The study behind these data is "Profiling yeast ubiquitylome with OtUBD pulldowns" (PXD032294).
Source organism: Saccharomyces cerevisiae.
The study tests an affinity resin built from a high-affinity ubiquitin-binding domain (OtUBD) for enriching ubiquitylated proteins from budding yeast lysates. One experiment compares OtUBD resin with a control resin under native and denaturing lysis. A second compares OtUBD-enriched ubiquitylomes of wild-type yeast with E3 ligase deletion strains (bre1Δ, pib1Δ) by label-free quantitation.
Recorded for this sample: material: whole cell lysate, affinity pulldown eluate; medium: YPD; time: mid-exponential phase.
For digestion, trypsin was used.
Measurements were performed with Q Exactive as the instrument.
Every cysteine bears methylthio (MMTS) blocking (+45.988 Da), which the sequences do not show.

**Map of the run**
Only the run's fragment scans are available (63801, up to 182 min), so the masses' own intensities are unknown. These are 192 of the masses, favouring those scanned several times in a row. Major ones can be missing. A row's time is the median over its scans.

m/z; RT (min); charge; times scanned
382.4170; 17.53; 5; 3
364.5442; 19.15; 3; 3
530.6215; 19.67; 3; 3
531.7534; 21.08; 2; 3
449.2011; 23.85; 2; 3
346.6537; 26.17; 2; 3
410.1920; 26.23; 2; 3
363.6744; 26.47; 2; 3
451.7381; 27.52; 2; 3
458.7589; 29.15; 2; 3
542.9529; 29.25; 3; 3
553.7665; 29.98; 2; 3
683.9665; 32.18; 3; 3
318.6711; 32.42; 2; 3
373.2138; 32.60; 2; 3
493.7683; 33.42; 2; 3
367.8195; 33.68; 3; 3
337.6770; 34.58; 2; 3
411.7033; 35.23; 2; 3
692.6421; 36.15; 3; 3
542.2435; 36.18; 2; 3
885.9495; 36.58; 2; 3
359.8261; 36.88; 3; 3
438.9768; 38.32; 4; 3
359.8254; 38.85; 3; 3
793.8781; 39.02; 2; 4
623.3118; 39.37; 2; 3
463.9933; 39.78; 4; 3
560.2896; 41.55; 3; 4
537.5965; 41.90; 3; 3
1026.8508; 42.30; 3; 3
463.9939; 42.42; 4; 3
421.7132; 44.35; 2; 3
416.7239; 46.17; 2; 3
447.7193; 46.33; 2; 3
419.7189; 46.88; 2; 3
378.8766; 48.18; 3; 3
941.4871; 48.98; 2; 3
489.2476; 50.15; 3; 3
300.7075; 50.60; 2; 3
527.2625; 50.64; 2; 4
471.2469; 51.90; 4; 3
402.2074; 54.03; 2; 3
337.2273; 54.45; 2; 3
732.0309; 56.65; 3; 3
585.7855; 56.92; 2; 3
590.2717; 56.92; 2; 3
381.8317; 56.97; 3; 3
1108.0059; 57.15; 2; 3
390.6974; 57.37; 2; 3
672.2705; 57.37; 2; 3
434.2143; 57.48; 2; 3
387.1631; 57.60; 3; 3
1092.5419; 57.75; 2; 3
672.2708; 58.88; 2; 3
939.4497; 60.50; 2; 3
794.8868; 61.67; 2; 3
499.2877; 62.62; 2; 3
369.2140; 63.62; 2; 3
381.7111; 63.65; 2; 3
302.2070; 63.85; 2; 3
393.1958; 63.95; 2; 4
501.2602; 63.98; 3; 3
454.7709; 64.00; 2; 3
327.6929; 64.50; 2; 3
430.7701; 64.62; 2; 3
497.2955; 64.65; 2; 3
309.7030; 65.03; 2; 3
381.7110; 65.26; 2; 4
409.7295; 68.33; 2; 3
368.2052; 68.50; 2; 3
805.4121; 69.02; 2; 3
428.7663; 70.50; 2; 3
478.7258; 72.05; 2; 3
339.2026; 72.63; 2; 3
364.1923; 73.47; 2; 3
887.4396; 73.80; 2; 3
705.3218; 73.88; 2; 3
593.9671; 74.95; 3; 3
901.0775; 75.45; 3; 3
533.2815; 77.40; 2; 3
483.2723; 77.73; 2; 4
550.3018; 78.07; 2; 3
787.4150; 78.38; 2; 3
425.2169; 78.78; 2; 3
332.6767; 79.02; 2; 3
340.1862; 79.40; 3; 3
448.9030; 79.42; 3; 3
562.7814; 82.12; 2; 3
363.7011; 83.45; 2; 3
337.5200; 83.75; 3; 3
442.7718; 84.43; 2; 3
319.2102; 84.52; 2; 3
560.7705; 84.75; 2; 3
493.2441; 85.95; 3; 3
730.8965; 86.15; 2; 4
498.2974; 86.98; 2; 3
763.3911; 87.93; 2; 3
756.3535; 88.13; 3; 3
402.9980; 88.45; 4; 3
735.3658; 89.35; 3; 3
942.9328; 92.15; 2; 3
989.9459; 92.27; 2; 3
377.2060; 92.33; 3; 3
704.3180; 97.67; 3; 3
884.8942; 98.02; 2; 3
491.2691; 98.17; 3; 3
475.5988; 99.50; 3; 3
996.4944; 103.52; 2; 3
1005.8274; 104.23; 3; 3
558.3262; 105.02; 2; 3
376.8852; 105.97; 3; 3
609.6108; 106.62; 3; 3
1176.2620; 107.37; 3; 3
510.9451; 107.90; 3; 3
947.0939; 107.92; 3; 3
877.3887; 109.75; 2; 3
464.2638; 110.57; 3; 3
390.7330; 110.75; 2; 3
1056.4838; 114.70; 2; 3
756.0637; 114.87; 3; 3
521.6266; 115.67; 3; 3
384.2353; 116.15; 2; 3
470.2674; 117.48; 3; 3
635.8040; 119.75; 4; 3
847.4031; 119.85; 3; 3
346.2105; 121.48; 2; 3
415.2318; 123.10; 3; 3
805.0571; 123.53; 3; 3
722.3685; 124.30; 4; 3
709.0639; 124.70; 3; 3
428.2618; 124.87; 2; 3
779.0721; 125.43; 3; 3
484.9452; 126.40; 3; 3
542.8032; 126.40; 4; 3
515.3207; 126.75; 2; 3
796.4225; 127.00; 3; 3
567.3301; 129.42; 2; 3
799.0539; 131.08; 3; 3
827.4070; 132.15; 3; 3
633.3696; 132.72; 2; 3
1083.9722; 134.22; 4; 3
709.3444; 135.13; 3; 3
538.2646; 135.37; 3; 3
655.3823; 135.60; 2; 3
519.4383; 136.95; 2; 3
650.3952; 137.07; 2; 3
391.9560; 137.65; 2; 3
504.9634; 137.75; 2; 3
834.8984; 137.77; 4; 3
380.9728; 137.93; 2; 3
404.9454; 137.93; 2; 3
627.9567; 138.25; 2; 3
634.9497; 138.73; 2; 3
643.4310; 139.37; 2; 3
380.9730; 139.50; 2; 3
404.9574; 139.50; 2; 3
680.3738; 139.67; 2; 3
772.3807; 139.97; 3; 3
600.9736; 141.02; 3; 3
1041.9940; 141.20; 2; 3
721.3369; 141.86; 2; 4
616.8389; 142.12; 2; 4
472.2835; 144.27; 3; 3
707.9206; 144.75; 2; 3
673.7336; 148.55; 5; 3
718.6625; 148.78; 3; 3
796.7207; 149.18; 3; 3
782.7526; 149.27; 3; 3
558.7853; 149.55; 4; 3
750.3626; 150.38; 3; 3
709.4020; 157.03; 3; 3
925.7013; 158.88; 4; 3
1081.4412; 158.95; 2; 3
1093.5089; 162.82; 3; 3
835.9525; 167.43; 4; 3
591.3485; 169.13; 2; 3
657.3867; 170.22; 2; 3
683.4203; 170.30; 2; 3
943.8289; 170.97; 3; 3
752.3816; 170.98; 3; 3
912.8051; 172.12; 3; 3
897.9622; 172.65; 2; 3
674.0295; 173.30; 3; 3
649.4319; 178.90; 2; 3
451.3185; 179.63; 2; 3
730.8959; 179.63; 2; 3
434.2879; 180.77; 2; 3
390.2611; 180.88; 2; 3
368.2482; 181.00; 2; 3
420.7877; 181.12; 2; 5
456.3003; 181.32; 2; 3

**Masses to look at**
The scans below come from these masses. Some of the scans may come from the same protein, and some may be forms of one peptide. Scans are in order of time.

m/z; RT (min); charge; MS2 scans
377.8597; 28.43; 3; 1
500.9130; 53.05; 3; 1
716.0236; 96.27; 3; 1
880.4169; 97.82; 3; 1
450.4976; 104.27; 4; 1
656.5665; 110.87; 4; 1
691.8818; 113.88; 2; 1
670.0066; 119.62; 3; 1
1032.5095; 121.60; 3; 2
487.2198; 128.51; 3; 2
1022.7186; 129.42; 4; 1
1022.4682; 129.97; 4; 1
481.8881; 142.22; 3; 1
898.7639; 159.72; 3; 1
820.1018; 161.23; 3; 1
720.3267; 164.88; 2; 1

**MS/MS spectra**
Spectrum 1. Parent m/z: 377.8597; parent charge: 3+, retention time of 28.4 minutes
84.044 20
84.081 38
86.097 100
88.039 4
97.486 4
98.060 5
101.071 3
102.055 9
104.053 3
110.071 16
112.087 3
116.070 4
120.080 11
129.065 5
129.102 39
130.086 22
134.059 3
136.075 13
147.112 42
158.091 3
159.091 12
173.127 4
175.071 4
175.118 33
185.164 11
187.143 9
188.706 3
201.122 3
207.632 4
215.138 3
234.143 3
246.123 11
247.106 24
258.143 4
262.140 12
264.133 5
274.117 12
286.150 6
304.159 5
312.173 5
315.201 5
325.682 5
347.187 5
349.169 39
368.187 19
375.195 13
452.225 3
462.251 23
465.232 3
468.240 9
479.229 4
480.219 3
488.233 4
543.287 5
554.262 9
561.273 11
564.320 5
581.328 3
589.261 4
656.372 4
Proposed peptide: RREEWAER, 90%
Source protein: Serine/threonine-protein kinase PKH1 (PKH1, Q03407)
Fragment annotation: y1 at 175.118, imm(E-18) at 84.044, y3 at 375.195, imm(W) at 159.091, y4 at 561.273, b4-17 at 554.262, imm(E) at 102.055, b4^2 at 286.150, y2 at 304.159, y7^2 at 488.233, b7^2 at 479.229, imm(R-17) at 112.087, y1-17 at 158.091

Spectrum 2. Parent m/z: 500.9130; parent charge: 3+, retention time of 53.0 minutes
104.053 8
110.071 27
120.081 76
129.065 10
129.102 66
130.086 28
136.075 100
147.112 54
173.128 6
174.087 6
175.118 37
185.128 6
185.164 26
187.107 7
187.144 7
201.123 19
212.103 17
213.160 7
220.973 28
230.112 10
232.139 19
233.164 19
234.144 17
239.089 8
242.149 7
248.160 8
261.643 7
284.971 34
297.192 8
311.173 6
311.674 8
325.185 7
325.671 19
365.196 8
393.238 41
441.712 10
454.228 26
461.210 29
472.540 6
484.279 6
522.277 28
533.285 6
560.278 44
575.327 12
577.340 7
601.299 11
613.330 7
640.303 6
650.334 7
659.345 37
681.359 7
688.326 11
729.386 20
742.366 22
Proposed peptide: RVHEQYSFGYSK, 99%
Source protein: Phospholipid:diacylglycerol acyltransferase (LRO1, P40345)
Fragment annotation: imm(Y) at 136.075, b2-17^2 at 120.081, y1-18 at 129.102, y1 at 147.112, b3 at 393.238, y1-17 at 130.086, b4 at 522.277, imm(H) at 110.071, y4 at 454.228, b5^2 at 325.671, y2 at 234.144, y5 at 601.299, y6 at 688.326, b7-18^2 at 441.712, b4^2 at 261.643, b5 at 650.334

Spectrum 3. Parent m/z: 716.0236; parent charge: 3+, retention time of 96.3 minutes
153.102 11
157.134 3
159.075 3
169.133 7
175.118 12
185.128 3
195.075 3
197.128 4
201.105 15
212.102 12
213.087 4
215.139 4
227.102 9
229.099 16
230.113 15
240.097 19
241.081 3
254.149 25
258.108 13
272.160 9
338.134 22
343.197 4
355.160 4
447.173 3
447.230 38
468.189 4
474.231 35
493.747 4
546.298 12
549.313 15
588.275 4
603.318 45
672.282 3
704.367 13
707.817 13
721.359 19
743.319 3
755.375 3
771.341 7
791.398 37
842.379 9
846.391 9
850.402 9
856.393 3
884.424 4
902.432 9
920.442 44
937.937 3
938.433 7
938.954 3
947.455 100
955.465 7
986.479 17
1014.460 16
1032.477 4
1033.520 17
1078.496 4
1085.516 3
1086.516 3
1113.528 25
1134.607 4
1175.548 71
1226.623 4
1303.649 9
Proposed peptide: GTIAFDTHGNVIESTGVGSQR, 99%
Source protein: Protein EGO2 (EGO2, Q3E830)
Fragment annotation: y6 at 603.318, y9 at 920.442, y4 at 447.230, y8 at 791.398, b3-18 at 254.149, b11 at 1113.528, b20^2 at 986.479, y10 at 1033.520, b10 at 1014.460, y7 at 704.367, y5 at 546.298, y1 at 175.118, b3 at 272.160, y17^2 at 902.432, y13 at 1303.649, b12 at 1226.623, b4 at 343.197, int TI-18 at 197.128, int TI at 215.139, int IA at 185.128, int IA-28 at 157.134, b2 at 159.075

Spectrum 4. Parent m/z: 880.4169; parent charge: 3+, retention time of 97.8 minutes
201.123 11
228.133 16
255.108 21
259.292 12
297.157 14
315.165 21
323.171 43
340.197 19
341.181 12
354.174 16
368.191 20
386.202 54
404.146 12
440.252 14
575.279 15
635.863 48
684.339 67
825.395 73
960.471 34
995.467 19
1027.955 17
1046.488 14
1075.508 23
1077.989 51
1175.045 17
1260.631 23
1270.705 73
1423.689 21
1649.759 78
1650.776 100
Proposed peptide: GGISAVTGM(+15.99)AEPEYGKDYIHSVADR, 90%
Source protein: Ceramide-binding protein SVF1 (SVF1, Q05515)
Fragment annotation: y14^2 at 825.395, y6 at 684.339, b5 at 386.202, y19^2 at 1077.989, y11 at 1260.631, y9 at 1075.508, y12 at 1423.689, b4 at 315.165, b5-18 at 368.191, b3 at 228.133, int PEYGK at 575.279, b4-18 at 297.157, int IS at 201.123

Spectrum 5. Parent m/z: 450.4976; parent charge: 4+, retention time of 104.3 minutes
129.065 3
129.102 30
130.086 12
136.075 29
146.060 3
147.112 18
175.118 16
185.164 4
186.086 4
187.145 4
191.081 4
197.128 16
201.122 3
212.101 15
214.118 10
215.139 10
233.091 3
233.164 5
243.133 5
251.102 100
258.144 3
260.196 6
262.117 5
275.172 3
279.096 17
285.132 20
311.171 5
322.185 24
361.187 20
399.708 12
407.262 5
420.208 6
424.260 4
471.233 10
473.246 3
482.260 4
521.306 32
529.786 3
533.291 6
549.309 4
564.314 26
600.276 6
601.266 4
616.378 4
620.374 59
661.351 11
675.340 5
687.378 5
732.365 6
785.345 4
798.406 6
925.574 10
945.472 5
Proposed peptide: LKEQIELFHQLSGEK, 90%
Source protein: Phospholipid:diacylglycerol acyltransferase (LRO1, P40345)
Fragment annotation: y1-18 at 129.102, y1 at 147.112, y1-17 at 130.086, y7^2 at 399.708, y6 at 661.351, y4 at 420.208, y5 at 533.291, y7 at 798.406, y8 at 945.472, b4-17 at 482.260, y8^2 at 473.246, y9^2 at 529.786, y2-18 at 258.144

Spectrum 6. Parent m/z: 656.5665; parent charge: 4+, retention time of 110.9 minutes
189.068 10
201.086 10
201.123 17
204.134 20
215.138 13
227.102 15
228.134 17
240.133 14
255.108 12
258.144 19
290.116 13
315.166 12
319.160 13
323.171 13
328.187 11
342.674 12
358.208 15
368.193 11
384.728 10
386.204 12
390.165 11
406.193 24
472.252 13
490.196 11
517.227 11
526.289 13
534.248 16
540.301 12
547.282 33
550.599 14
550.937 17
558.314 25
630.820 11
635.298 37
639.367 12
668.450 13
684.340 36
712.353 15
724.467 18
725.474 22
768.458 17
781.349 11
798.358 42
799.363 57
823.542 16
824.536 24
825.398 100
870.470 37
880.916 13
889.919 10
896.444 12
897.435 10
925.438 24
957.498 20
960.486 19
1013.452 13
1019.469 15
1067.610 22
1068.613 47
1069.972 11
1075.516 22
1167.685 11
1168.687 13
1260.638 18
Against scan 4, this peptide measures about 15.99 Da lighter. The peaks in common include scan 4's b3, b4, b5, y6, y9, y11 and y14^2.
Proposed peptide: GGISAVTGMAEPEYGKDYIHSVADR, 99%
Source protein: Ceramide-binding protein SVF1 (SVF1, Q05515)
Fragment annotation: y14^2 at 825.398, y6 at 684.340, y5 at 547.282, y16^2 at 925.438, y9 at 1075.516, int GIS at 258.144, y8 at 960.486, y11 at 1260.638, y14^3 M+1 at 550.937, b3 at 228.134, a5 at 358.208, y12^2 at 712.353, y18^2 at 1019.469, int GIS-18 at 240.133, y14^3 at 550.599, y15-18^2 at 880.916, int TGM at 290.116, b5 at 386.204, y6^2 at 342.674, b4 at 315.166, y11^2 at 630.820, b5-18 at 368.193, int PEY at 390.165, y15^2 at 889.919

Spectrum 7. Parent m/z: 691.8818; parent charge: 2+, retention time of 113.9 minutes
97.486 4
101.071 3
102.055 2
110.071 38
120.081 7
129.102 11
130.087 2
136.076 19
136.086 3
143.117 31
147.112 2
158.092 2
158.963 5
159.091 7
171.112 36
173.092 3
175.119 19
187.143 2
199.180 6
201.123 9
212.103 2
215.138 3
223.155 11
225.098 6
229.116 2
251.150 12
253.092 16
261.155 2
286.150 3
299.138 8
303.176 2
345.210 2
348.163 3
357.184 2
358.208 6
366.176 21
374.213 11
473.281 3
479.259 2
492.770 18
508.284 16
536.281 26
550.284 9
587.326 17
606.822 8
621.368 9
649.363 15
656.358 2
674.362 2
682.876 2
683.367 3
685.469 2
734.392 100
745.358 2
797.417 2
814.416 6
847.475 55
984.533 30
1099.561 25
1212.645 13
Proposed peptide: AVLDHIFNVAQR, 99%
Source protein: Protein SAN1 (SAN1, P22470)
Fragment annotation: y6 at 734.392, y7 at 847.475, imm(H) at 110.071, b2 at 171.112, a2 at 143.117, y8 at 984.533, b5 at 536.281, y9 at 1099.561, int LDH at 366.176, y1 at 175.119, y8^2 at 492.770, y5 at 587.326, a5 at 508.284, int DH at 253.092, b6 at 649.363, y10 at 1212.645, int HI at 251.150, y3 at 374.213, int HI-28 at 223.155, int LD-28 at 201.123, y9^2 at 550.284, a6 at 621.368, y10^2 at 606.822, imm(F) at 120.081, int DH-28 at 225.098, imm(Q) at 101.071, y2-17 at 286.150, y4 at 473.281, precursor-17^2 at 683.367, y1-17 at 158.092, y11^2 at 656.358, y2 at 303.176, precursor-18^2 at 682.876, int LDHI at 479.259, y3-17 at 357.184, int LD at 229.116

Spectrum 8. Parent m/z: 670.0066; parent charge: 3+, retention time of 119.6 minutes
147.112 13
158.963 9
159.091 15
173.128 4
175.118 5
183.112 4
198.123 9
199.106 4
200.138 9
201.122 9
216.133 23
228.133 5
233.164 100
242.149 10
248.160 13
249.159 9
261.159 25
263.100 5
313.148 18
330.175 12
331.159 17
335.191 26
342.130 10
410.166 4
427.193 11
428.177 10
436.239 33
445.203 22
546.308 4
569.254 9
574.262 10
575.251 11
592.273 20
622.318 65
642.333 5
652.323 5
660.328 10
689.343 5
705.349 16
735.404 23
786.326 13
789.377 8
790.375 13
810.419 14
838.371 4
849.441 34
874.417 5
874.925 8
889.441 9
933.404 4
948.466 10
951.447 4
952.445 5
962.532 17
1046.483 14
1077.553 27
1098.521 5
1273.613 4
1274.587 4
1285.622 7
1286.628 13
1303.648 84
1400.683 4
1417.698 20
Proposed peptide: IFDSKNPEDLNIWTSTK, 99%
Source protein: Ceramide-binding protein SVF1 (SVF1, Q05515)
Fragment annotation: a2 at 233.164, y11 at 1303.648, y5 at 622.318, y7 at 849.441, y4 at 436.239, y9 at 1077.553, y3 at 335.191, b2 at 261.159, int SK at 216.133, y6 at 735.404, b4-18 at 445.203, y12 at 1417.698, int DSK-18 at 313.148, int DSK at 331.159, y8 at 962.532, b6 at 705.349, imm(W) at 159.091, b9 at 1046.483, y1 at 147.112, y2 at 248.160, y11-17 at 1286.628, int SKN at 330.175, int PED at 342.130, int LN-28 at 200.138, int SK-18 at 198.123, int PEDLN at 569.254, y15^2 M+1 at 874.925, y11-18 at 1285.622, int LN at 228.133, y15^2 at 874.417, int FD at 263.100, y11^2 at 652.323, b11 at 1273.613, y12-17 at 1400.683

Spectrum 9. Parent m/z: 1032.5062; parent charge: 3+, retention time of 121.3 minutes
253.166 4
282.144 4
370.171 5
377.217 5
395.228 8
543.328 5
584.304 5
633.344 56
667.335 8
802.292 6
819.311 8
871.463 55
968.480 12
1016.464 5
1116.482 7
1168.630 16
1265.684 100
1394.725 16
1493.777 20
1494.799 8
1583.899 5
Proposed peptide: TTADNDSNPSITNATVVEPPSIPLTEQQR, 90%
Source protein: Protein SAN1 (SAN1, P22470)
Fragment annotation: y11 at 1265.684, y11^2 at 633.344, y7 at 871.463, y10 at 1168.630, y12 at 1394.725, b8 at 819.311, int PPSI at 395.228, b11 at 1116.482, int PSITNA at 584.304, int PPS at 282.144

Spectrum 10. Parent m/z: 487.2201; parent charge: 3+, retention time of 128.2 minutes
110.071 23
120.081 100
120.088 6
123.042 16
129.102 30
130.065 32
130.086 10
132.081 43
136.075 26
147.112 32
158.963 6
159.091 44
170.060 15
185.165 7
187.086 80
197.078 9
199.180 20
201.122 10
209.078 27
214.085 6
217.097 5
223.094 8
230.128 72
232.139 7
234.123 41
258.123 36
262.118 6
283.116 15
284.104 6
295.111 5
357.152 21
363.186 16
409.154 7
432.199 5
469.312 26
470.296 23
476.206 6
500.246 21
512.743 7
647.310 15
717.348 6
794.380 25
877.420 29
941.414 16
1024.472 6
Proposed peptide: AWNFM(+15.99)FFHSEK, 98%
Source protein: Ceramide-binding protein SVF1 (SVF1, Q05515)
Fragment annotation: imm(F) at 120.081, a2 at 230.128, imm(W) at 159.091, int NF-28 at 234.123, b2 at 258.123, y1 at 147.112, y1-18 at 129.102, y7-64 at 877.420, y6 at 794.380, imm(H) at 110.071, y4 at 500.246, y3 at 363.186, y7 at 941.414, y5 at 647.310, y1-17 at 130.086, int NFM(+15.99) at 409.154, int NF at 262.118, int FM(+15.99) at 295.111, int FFH at 432.199

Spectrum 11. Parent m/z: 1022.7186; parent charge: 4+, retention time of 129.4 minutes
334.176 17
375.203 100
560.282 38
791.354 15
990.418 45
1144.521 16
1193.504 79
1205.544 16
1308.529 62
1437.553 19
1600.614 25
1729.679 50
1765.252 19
Proposed peptide: NIFVSPSLTEIDKVDDNDDLKEYEN(+0.98)SESSENPNSSR, 55%
Source protein: Valine/tyrosine/tryptophan amino-acid permease 1 (TAT1, P38085), if the peptide is right
Fragment annotation: b3 at 375.203, y11 at 1193.504, y12 at 1308.529, y15 at 1729.679, y5 at 560.282, y14 at 1600.614, y13 at 1437.553, int FVS at 334.176, y32^3 at 1205.544

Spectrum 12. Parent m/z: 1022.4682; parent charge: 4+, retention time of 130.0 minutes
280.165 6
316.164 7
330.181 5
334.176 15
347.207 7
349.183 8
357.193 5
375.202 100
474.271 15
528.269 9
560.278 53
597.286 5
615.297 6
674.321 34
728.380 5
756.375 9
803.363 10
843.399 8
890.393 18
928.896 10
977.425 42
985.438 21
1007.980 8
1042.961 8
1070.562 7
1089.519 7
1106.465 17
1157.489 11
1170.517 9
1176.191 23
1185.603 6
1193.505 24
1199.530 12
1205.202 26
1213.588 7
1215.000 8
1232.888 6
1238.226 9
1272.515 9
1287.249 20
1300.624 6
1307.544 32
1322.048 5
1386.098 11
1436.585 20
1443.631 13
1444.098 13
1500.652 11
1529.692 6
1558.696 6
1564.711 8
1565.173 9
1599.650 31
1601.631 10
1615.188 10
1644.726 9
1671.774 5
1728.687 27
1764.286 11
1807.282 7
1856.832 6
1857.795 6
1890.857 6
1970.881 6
Proposed peptide: NIFVSPSLTEIDKVDDNDDLKEYENSESSENPNSSR, 99%
Source protein: Valine/tyrosine/tryptophan amino-acid permease 1 (TAT1, P38085)
Fragment annotation: b3 at 375.202, y5 at 560.278, y9 at 977.425, y6 at 674.321, y12 at 1307.544, y14 at 1599.650, y15 at 1728.687, y32^3 at 1205.202, y11 at 1193.505, y31^3 at 1176.191, y17^2 at 985.438, y34^3 at 1287.249, y13 at 1436.585, y8 at 890.393, y10 at 1106.465, int FVS at 334.176, b4 at 474.271, b31^2 at 1764.286, y20^2 at 1157.489, y24^2 at 1386.098, y16^2 at 928.896, y7 at 803.363, y28^2 at 1615.188, int PSLTE at 528.269, y33^3 at 1238.226, y22^2 at 1272.515, y18^2 at 1042.961, y21^2 at 1215.000, y3 at 349.183, int FVS-18 at 316.164, y32^2 at 1807.282, a3 at 347.207, y33^2 at 1856.832, y23^2 at 1322.048, b3-18 at 357.193

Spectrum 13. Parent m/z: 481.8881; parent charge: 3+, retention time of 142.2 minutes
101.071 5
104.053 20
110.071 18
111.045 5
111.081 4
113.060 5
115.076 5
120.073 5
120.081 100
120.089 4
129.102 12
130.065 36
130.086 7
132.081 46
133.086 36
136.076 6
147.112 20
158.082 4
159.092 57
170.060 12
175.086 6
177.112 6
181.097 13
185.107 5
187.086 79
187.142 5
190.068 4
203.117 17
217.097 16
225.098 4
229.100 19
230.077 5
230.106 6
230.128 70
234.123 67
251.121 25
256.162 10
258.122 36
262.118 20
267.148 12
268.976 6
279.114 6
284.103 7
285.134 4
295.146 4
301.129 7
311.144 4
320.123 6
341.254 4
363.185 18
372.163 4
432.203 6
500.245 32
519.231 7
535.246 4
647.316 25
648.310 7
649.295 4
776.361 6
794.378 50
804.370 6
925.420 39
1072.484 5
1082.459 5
Compared with scan 10, the neutral mass is about 16.00 Da lighter. The peaks in common include that scan's b2, y1, y3, y4, y5 and y6. Moved by the same mass: scan 10's y7 to 925.420.
Proposed peptide: AWNFMFFHSEK, 99%
Source protein: Ceramide-binding protein SVF1 (SVF1, Q05515)
Fragment annotation: imm(F) at 120.081, a2 at 230.128, int NF-28 at 234.123, imm(W) at 159.092, y6 at 794.378, y7 at 925.420, y2-17^2 at 130.065, b2 at 258.122, y4 at 500.245, y5 at 647.316, int FM-28 at 251.121, imm(M) at 104.053, int NF at 262.118, y1 at 147.112, imm(H) at 110.071, y3 at 363.185, y1-18 at 129.102, int WN at 301.129, b4 at 519.231, y1-17 at 130.086, int FFH at 432.203, int FM at 279.114, y6-18 at 776.361, y8 at 1072.484, int FH at 285.134, b3 at 372.163, int HS at 225.098

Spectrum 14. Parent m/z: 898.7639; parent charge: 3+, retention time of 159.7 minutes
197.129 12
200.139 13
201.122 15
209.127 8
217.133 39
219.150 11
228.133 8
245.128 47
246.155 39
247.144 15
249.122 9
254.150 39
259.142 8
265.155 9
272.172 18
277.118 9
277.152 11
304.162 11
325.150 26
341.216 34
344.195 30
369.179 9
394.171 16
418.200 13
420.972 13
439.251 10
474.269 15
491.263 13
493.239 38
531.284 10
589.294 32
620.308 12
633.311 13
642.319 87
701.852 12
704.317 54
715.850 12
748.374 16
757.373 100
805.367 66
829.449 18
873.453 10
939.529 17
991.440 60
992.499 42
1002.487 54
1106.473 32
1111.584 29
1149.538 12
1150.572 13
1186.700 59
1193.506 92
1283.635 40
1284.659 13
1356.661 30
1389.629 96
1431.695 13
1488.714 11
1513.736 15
Proposed peptide: NLLYEVPYSQMSNYYNAIINER, 90%
Source protein: A-factor-processing enzyme (STE23, Q06010)
Fragment annotation: b8 at 992.499, b3 at 341.216, y11 at 1356.661, b7 at 829.449, y3 at 418.200, a2 at 200.139, b5 at 633.311, y2 at 304.162, y4 at 531.284, b2 at 228.133

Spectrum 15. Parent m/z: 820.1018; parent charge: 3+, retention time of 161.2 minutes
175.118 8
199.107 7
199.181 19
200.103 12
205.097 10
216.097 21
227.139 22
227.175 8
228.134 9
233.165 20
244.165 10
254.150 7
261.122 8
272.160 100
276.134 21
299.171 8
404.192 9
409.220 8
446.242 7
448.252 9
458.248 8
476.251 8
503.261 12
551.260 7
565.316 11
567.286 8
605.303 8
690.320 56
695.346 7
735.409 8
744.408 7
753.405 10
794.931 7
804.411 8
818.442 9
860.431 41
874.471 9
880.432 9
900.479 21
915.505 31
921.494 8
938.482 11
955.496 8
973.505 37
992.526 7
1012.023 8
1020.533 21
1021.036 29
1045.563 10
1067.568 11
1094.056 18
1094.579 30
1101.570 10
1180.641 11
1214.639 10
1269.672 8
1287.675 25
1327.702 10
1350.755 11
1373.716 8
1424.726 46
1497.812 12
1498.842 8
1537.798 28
Proposed peptide: TGIFGFAQVIHSNIIGLHTASQF, 90%
Source protein: Ceramide-binding protein SVF1 (SVF1, Q05515)
Fragment annotation: b3 at 272.160, y6 at 690.320, y13 at 1424.726, y8 at 860.431, y9 at 973.505, y19^2 M+1 at 1021.036, y14 at 1537.798, y12 at 1287.675, y2-18 at 276.134, int SQ at 216.097, y19^2 at 1020.533, int II-28 at 199.181, y20^2 at 1094.056, int AQ at 200.103, a3 at 244.165, int FG at 205.097, y16-17^2 at 874.471, int QV at 228.134, int GFAQ at 404.192, a5 at 448.252, int II at 227.175, int AQV at 299.171, int GLHT at 409.220, y19-17^2 at 1012.023, b9 at 921.494, y9-18 at 955.496, b6-18 at 605.303, b5 at 476.251, y12-18 at 1269.672, b5-18 at 458.248, b8-18 at 804.411, int FAQV at 446.242, b3-18 at 254.150

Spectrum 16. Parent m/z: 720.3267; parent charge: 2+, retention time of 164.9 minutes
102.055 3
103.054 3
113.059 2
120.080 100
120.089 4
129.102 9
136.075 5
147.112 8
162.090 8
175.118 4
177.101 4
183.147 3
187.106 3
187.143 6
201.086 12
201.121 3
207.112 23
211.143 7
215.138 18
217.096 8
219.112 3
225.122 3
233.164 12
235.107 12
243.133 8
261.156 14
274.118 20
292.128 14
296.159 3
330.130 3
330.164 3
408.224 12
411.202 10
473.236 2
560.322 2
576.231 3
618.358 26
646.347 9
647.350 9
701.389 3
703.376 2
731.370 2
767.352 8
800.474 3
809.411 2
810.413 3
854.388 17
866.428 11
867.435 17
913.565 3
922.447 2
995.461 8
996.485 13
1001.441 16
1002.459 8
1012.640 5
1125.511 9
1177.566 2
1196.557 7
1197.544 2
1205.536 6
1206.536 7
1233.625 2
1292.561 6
Proposed peptide: FSGFFSCPLFNK, 99%
Source protein: A-factor-processing enzyme (STE23, Q06010)
Fragment annotation: imm(F) at 120.080, y5 at 618.358, a2 at 207.112, b3-18 at 274.118, y7 at 854.388, y8 at 1001.441, b3 at 292.128, y2 at 261.156, y3 at 408.224, b2 at 235.107, y1-18 at 129.102, y6 at 767.352, y1 at 147.112, b2-18 at 217.096, y10 M+1 at 1206.536, int PL at 211.143, y11 at 1292.561, y10 at 1205.536, int PL-28 at 183.147

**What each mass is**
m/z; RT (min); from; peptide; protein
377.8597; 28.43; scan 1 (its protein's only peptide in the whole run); RREEWAER; PKH1 (rests on one peptide)
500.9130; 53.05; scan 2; RVHEQYSFGYSK; LRO1
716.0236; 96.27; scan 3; GTIAFDTHGNVIESTGVGSQR; EGO2
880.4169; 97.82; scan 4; GGISAVTGM(+15.99)AEPEYGKDYIHSVADR; SVF1
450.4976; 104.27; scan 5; LKEQIELFHQLSGEK; LRO1
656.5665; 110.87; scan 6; GGISAVTGMAEPEYGKDYIHSVADR; SVF1
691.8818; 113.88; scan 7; AVLDHIFNVAQR; SAN1
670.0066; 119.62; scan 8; IFDSKNPEDLNIWTSTK; SVF1
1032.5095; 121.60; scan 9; TTADNDSNPSITNATVVEPPSIPLTEQQR; SAN1
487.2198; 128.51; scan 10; AWNFM(+15.99)FFHSEK; SVF1
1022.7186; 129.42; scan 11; NIFVSPSLTEIDKVDDNDDLKEYEN(+0.98)SESSENPNSSR (uncertain); TAT1, if the peptide is right
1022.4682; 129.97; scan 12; NIFVSPSLTEIDKVDDNDDLKEYENSESSENPNSSR; TAT1
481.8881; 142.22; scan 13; AWNFMFFHSEK; SVF1
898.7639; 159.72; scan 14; NLLYEVPYSQMSNYYNAIINER; STE23
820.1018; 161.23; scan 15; TGIFGFAQVIHSNIIGLHTASQF; SVF1
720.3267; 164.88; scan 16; FSGFFSCPLFNK; STE23

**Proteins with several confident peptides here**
- Scans 2 and 5: 2 peptides of Phospholipid:diacylglycerol acyltransferase (LRO1, P40345). These scans cover residues 303-317 and 482-493 of its 661 residues.
- Scans 4, 6, 8, 10, 13 and 15: 4 peptides of Ceramide-binding protein SVF1 (SVF1, Q05515). These scans cover residues 7-31, 68-90, 94-110 and 278-288 of its 481 residues.
- Scans 7 and 9: 2 peptides of Protein SAN1 (SAN1, P22470). These scans cover residues 209-237 and 459-470 of its 610 residues.
- Scans 14 and 16: 2 peptides of A-factor-processing enzyme (STE23, Q06010). These scans cover residues 175-186 and 682-703 of its 1027 residues.